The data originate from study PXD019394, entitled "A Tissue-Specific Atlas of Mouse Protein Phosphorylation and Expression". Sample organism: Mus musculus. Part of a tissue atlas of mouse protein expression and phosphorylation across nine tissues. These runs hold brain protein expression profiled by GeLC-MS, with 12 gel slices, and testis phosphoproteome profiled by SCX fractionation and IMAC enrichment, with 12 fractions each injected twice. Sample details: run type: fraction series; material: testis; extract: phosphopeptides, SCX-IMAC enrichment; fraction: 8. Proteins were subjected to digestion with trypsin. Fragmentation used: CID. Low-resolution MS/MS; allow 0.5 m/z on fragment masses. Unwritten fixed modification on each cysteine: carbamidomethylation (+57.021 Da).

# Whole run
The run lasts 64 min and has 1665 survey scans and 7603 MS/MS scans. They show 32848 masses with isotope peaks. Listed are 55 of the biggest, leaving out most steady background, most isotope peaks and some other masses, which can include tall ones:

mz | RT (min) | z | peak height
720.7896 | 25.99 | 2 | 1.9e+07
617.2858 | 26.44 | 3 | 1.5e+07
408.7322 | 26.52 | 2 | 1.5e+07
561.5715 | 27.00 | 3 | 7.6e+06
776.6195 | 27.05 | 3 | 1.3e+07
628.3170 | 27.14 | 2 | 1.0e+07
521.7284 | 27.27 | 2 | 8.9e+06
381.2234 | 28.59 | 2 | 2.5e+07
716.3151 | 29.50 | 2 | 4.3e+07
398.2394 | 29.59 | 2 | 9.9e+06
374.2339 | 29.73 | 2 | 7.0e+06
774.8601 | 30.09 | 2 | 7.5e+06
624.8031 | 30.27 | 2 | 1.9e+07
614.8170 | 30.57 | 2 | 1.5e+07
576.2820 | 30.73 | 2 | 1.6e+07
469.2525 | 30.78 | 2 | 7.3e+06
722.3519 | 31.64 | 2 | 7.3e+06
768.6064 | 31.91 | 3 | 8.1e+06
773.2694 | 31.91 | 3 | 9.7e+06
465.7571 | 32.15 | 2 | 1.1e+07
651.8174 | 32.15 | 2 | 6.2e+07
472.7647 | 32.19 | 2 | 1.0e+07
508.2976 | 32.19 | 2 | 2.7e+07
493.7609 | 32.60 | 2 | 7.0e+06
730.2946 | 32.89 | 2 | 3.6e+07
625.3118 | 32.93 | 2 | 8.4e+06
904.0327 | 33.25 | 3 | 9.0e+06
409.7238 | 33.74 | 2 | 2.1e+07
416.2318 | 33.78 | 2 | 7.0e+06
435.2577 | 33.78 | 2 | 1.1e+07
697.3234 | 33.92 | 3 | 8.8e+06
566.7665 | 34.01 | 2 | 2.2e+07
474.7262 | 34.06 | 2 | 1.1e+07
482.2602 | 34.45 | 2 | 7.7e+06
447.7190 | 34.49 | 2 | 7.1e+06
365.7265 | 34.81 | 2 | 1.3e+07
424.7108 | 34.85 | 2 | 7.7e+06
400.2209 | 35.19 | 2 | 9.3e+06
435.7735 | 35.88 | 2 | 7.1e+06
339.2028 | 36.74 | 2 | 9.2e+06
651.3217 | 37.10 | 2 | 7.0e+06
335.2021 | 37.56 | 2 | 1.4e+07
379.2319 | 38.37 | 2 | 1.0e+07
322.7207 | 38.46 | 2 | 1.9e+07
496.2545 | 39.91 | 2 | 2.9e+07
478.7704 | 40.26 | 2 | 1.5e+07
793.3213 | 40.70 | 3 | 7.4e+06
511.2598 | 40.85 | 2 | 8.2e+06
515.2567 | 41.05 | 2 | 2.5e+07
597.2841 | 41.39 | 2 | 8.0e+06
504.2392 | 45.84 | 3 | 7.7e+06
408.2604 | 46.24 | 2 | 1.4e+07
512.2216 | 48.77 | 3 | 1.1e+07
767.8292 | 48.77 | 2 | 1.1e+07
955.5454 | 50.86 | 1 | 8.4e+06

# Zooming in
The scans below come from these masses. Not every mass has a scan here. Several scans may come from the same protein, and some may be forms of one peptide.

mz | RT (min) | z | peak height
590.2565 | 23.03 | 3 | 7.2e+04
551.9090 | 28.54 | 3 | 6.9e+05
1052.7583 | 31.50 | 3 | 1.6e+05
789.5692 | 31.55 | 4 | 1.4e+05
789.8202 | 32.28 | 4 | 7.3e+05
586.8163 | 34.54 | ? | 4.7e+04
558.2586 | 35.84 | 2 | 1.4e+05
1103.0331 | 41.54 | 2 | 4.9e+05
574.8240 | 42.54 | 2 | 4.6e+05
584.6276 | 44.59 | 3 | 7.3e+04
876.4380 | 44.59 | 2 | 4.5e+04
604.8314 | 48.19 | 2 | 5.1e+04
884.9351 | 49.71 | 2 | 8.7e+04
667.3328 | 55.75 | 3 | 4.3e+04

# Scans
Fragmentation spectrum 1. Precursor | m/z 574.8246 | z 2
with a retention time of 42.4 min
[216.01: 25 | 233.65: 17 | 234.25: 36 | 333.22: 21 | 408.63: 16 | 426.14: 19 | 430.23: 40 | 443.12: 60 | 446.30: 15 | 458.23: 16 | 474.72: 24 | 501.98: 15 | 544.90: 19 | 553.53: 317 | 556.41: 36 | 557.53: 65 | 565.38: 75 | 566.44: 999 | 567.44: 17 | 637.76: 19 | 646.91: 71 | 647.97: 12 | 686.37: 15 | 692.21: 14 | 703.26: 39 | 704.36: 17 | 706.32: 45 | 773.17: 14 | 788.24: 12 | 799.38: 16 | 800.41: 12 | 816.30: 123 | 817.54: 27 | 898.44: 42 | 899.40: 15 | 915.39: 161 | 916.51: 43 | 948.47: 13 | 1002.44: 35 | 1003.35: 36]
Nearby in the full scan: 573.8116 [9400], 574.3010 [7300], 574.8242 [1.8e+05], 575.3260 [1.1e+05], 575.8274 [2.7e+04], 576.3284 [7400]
Fragment assignments: none made
Rank 1: none found

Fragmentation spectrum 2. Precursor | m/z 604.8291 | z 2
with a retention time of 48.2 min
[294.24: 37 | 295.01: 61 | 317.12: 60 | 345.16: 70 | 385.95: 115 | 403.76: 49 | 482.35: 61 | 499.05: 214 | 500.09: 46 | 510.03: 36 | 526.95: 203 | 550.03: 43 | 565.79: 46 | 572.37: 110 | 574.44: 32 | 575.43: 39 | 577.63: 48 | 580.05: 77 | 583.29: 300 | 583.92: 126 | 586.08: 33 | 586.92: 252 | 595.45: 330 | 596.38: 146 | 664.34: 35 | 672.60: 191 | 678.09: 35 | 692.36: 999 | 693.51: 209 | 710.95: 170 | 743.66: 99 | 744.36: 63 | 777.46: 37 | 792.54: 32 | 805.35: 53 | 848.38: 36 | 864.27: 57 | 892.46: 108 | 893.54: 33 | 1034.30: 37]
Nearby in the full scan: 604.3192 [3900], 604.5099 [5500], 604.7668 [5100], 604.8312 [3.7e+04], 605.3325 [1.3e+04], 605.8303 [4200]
Fragment assignments: 317.12: b2, 345.16: y3, 385.95: b3-H2O, 482.35: y4, 499.05: b4-H2O, 500.09: b4-H2O iso1, 526.95: y9++, 595.45: y5, 596.38: y5 iso1, 692.36: y6, 693.51: y6 iso1, 805.35: y7, 864.27: b7, 892.46: y8, 893.54: y8 iso1
Rank 1: (carb)-LCSIPIHGIR
Probability: 85%
Close rivals: n/a
Source protein: Inositol monophosphatase 1 (Impa1, O55023)

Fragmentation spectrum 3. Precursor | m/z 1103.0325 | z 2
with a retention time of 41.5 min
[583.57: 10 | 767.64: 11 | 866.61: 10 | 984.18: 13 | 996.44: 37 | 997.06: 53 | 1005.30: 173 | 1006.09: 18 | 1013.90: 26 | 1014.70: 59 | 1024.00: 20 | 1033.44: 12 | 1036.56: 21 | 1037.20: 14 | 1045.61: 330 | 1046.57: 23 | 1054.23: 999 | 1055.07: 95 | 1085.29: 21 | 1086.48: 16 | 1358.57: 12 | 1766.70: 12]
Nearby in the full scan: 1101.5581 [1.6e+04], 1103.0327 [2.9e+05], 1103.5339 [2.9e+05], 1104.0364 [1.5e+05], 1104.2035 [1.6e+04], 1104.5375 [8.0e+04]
Fragment assignments: 583.57: y5, 767.64: y7, 866.61: y8, 996.44: y18-H3PO4++, 1036.56: y18-H2O++, 1045.61: y18++, 1054.23: precursor-H3PO4++
Rank 1: DRS(ph)PS(ph)PLRGNVVPSPLPTR
Probability: 70%
Close rivals: DRS(ph)PSPLRGNVVPS(ph)PLPTR [10%]; DRSPS(ph)PLRGNVVPS(ph)PLPTR [5%]
The site of the modification is ambiguous.
Source protein: Calcium-regulated heat stable protein 1 (Carhsp1, Q9CR86)

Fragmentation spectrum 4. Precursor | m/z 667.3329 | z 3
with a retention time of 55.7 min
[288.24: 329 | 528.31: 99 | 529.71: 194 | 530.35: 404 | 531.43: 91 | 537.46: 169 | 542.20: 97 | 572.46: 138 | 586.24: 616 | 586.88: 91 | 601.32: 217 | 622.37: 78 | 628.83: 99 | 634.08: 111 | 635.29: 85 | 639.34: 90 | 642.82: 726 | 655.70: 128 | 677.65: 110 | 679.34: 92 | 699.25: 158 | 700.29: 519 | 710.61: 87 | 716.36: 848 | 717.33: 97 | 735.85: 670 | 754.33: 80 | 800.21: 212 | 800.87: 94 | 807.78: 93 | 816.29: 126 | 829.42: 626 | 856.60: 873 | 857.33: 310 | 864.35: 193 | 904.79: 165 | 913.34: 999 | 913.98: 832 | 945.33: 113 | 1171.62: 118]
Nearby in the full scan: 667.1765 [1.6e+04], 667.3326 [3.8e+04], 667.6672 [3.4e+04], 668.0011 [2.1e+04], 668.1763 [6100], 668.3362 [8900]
Fragment assignments: 288.24: y2, 528.31: y9++, 529.71: b8++, 530.35: y4, 531.43: y4 iso1, 537.46: b9-H3PO4++, 586.24: b9++, 601.32: y5, 642.82: b10++, 699.25: y6-NH3, 700.29: b11++, 716.36: y6, 717.33: y6 iso1, 735.85: b12++, 807.78: b14-H3PO4++, 816.29: b6, 829.42: y7, 856.60: b14++, 864.35: b15-H3PO4++, 913.34: b15++, 945.33: b7, 1171.62: b9
Rank 1: YS(ph)RSLEELLLDANQLR
Probability: 45%
Close rivals: YSRS(ph)LEELLLDANQLR [45%]
The site of the modification is ambiguous.
Source protein: Protein scribble homolog (Scrib, Q80U72)

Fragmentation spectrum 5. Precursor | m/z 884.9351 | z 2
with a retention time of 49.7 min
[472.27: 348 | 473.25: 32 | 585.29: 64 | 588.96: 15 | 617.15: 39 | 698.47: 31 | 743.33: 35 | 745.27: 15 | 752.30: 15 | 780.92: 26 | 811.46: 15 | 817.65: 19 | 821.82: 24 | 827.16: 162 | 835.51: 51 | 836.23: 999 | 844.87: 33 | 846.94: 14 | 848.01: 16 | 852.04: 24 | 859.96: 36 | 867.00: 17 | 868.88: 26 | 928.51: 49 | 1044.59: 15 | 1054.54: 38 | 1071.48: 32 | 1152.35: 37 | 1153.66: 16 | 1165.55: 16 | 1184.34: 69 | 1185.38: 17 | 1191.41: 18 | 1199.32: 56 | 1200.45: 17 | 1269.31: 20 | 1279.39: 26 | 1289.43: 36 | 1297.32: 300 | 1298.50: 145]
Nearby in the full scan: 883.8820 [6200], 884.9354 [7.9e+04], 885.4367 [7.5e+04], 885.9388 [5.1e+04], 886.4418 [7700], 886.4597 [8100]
Fragment assignments: 472.27: y4, 473.25: y4 iso1, 585.29: y5, 617.15: b6, 698.47: y6, 743.33: b8-H3PO4, 827.16: y7, 836.23: precursor-H3PO4++, 928.51: y8, 1054.54: y10-H3PO4, 1071.48: b10, 1152.35: y10, 1184.34: b11, 1185.38: b11 iso1, 1191.41: y11-H3PO4, 1199.32: b12-H3PO4, 1200.45: b12-H3PO4 iso1, 1279.39: b12-H2O, 1289.43: y11, 1297.32: b12, 1298.50: b12 iso1
Rank 1: (pyro)-QPASLHGS(ph)TELLPLSR
Probability: 95%
Close rivals: n/a
Source protein: Rab GTPase-binding effector protein 2 (Rabep2, Q91WG2)

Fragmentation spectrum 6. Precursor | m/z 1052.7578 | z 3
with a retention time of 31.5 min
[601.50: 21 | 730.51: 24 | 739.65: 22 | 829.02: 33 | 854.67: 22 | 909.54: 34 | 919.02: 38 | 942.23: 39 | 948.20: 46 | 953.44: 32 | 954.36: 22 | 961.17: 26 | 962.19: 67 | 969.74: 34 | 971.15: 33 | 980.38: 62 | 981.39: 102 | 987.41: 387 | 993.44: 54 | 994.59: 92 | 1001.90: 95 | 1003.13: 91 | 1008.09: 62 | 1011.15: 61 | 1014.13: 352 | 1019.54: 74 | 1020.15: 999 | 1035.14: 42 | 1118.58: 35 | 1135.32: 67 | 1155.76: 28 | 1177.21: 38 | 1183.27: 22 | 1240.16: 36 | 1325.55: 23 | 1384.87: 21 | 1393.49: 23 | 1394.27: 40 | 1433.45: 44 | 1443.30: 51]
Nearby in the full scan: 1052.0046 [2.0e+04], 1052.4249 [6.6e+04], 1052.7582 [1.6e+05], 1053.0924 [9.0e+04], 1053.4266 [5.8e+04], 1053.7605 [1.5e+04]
Fragment assignments: 601.50: y5, 730.51: y6, 994.59: b25+++, 1001.90: y16-H2O++, 1011.15: y16++, 1019.54: y17-H3PO4++, 1020.15: precursor-H3PO4+++, 1135.32: b10, 1393.49: b24-H3PO4++
Rank 1: TDDSQEKTDDS(ph)QETQDS(ph)QKVELSEPR at M+1
Probability: 35%
Close rivals: TDDSQEKTDDS(ph)QET(ph)QDSQKVELSEPR at M+1 [15%]; TDDSQEKTDDSQET(ph)QDS(ph)QKVELSEPR at M+1 [10%]; TDDSQEKTDDSQETQDS(ph)QKVELS(ph)EPR at M+1 [10%]
The site of the modification is ambiguous.
Source protein: DNA replication licensing factor MCM3 (Mcm3, P25206), if the peptide is right

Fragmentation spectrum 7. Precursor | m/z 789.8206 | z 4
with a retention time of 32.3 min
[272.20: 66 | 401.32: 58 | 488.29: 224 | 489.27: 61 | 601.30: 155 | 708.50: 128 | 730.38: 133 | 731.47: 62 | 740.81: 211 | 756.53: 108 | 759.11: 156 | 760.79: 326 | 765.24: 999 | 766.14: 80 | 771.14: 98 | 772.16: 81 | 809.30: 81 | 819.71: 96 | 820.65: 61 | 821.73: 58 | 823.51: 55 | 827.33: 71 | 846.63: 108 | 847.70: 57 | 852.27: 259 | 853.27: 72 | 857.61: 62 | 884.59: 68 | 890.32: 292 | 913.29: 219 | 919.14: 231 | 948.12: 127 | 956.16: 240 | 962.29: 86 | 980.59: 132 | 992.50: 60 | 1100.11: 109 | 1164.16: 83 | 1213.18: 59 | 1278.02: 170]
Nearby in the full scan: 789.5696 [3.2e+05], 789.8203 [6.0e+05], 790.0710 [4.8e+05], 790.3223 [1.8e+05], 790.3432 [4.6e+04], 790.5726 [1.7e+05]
Fragment assignments: 272.20: y2, 401.32: y3, 488.29: y4, 489.27: y4 iso1, 601.30: y5, 708.50: y12++, 730.38: y6, 731.47: y6 iso1, 759.11: y13++, 765.24: precursor-H3PO4++++, 771.14: b13-H3PO4++, 809.30: b20+++, 823.51: y14++, 857.61: b22-H3PO4+++, 890.32: b22+++, 919.14: b23+++, 980.59: y24+++, 992.50: b16++, 1100.11: b18++, 1164.16: b19++, 1278.02: b21++
Rank 1: TDDS(ph)QEKTDDS(ph)QETQDSQKVELSEPR at M+1
Probability: 40%
Close rivals: T(ph)DDSQEKTDDS(ph)QETQDSQKVELSEPR at M+1 [15%]; TDDS(ph)QEKT(ph)DDSQETQDSQKVELSEPR at M+1 [15%]; T(ph)DDS(ph)QEKTDDSQETQDSQKVELSEPR at M+1 [10%]
The site of the modification is ambiguous.
Source protein: DNA replication licensing factor MCM3 (Mcm3, P25206), if the peptide is right

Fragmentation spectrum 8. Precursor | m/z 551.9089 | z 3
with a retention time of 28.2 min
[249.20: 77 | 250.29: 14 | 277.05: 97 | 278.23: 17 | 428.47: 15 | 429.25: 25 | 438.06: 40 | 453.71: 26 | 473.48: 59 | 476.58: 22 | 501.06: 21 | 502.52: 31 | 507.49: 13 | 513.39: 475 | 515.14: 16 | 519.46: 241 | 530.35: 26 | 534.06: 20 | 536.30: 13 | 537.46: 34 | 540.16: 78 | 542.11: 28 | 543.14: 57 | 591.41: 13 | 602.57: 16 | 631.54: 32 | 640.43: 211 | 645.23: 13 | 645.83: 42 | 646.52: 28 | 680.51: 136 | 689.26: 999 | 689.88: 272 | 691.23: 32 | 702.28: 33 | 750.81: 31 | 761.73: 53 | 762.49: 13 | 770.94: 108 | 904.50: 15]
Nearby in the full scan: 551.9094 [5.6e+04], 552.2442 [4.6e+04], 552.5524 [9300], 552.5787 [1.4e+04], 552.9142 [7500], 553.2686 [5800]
Fragment assignments: 249.20: a2, 277.05: b2, 473.48: y7++, 519.46: precursor-H3PO4+++, 640.43: y11-H3PO4++, 645.83: y10++, 680.51: y11-H2O++, 689.26: y11++, 691.23: b6-H2O, 702.28: y5, 770.94: y12++
Rank 1: LYSSEESRPYT(ph)NK
Probability: 45%
Close rivals: LYSSEESRPY(ph)TNK [45%]; LYSSEES(ph)RPYTNK [5%]
The site of the modification is ambiguous.
Source protein: Cyclin-dependent kinase 13 (Cdk13, Q69ZA1)

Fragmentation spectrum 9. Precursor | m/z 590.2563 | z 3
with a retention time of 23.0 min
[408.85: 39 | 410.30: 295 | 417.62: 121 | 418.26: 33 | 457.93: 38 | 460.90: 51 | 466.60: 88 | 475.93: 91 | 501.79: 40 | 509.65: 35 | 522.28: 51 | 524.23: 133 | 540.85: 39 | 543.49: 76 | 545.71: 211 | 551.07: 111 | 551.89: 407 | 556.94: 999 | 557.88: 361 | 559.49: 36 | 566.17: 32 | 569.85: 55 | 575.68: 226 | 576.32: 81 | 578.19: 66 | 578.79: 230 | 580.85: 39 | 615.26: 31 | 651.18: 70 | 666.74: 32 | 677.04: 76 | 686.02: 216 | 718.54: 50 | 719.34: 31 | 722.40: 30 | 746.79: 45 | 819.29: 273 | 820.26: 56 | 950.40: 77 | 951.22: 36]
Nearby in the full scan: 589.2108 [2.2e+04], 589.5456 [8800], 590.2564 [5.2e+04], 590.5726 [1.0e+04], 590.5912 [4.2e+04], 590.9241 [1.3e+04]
Fragment assignments: 410.30: y7++, 460.90: y8++, 466.60: b9-H2O++, 475.93: b9++, 522.28: y4, 524.23: b10++, 551.07: b11-H2O++ or b11-NH3++, 575.68: b12-H3PO4++, 651.18: y5, 686.02: y12++, 722.40: y6, 819.29: y7, 820.26: y7 iso1, 950.40: b9, 951.22: b9 iso1
Rank 1: SGSS(ph)PPKQTPAESQCK
Probability: 55%
Close rivals: S(ph)GSSPPKQTPAESQCK [15%]; SGS(ph)SPPKQTPAESQCK [15%]
The site of the modification is ambiguous.
Source protein: Ankyrin repeat domain 50 (Ankrd50, F7BE84)

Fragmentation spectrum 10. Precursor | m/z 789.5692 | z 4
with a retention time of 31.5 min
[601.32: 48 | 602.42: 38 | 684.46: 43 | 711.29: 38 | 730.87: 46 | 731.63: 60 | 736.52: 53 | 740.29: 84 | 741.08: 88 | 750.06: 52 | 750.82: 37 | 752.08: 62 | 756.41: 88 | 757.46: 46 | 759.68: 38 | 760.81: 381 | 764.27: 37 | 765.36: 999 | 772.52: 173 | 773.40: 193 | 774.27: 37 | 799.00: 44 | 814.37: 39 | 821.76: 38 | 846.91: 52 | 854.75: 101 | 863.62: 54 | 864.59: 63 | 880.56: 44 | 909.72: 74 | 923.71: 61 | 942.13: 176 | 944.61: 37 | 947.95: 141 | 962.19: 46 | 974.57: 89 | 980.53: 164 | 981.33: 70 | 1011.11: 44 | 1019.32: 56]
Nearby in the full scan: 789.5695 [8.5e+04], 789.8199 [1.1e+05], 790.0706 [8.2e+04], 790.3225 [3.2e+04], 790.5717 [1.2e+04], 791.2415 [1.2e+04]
Fragment assignments: 601.32: y5, 756.41: b6, 757.46: b6 iso1, 765.36: precursor-H3PO4++++, 799.00: y13++, 942.13: y23+++, 980.53: y24+++
Rank 1: TDDS(ph)QEKTDDSQETQDS(ph)QKVELSEPR
Probability: 10%
Close rivals: TDDS(ph)QEKTDDSQETQDSQKVELS(ph)EPR [10%]; TDDSQEKTDDS(ph)QETQDS(ph)QKVELSEPR [10%]; TDDSQEKTDDS(ph)QETQDSQKVELS(ph)EPR [5%]
The site of the modification is ambiguous.
Source protein: DNA replication licensing factor MCM3 (Mcm3, P25206), if the peptide is right

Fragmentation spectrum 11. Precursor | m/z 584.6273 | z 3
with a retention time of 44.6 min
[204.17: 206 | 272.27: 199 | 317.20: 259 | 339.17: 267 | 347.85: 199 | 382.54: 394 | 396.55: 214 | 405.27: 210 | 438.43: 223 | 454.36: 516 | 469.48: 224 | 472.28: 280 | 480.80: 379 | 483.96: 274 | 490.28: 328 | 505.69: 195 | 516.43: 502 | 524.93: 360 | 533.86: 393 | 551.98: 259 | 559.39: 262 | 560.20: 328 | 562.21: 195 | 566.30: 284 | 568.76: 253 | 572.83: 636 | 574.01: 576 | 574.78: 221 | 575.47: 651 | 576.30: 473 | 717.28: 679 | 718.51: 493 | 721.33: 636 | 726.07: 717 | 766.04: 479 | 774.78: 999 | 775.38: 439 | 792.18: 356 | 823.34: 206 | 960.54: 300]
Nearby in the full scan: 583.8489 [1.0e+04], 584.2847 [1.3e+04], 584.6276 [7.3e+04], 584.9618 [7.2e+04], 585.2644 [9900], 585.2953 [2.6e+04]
Fragment assignments: 204.17: y2, 317.20: y3, 347.85: b7-H3PO4++, 396.55: b7++, 405.27: b8-H3PO4++, 454.36: b8++, 469.48: b9-H3PO4++, 480.80: y9++, 516.43: y10++, 533.86: b10-H3PO4++, 551.98: precursor-H3PO4+++, 562.21: b11-H3PO4++, 572.83: y11++, 717.28: y7, 721.33: b6, 726.07: b14-H3PO4++, 774.78: b14++, 792.18: b7, 960.54: y9
Rank 1: GRS(ph)LNIADQEGTLLGK
Probability: 99%
Close rivals: n/a
Source protein: SURP and G-patch domain-containing protein 2 (Sugp2, Q8CH09)

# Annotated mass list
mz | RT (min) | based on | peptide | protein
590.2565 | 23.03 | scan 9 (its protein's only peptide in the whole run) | SGSS(ph)PPKQTPAESQCK (site uncertain) | Ankrd50 (rests on one peptide)
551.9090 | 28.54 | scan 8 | LYSSEESRPYT(ph)NK (site uncertain) | Cdk13
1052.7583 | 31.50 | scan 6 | TDDSQEKTDDS(ph)QETQDS(ph)QKVELSEPR at M+1 (only a guess) | Mcm3, if the peptide is right
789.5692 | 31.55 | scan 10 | TDDS(ph)QEKTDDSQETQDS(ph)QKVELSEPR (only a guess) | Mcm3, if the peptide is right
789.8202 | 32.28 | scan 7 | TDDS(ph)QEKTDDS(ph)QETQDSQKVELSEPR at M+1 (only a guess) | Mcm3, if the peptide is right
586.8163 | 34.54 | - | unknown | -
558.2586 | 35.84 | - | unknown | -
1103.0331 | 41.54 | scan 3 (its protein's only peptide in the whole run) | DRS(ph)PS(ph)PLRGNVVPSPLPTR (site uncertain) | Carhsp1 (rests on one peptide)
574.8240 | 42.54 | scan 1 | unknown | -
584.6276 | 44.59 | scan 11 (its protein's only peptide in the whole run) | GRS(ph)LNIADQEGTLLGK | Sugp2 (rests on one peptide)
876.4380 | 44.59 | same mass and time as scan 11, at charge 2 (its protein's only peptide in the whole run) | GRS(ph)LNIADQEGTLLGK | Sugp2 (rests on one peptide)
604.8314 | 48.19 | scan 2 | (carb)-LCSIPIHGIR | Impa1
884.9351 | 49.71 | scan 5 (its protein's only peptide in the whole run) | (pyro)-QPASLHGS(ph)TELLPLSR | Rabep2 (rests on one peptide)
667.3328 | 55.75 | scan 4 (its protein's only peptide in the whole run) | YS(ph)RSLEELLLDANQLR (site uncertain) | Scrib (rests on one peptide)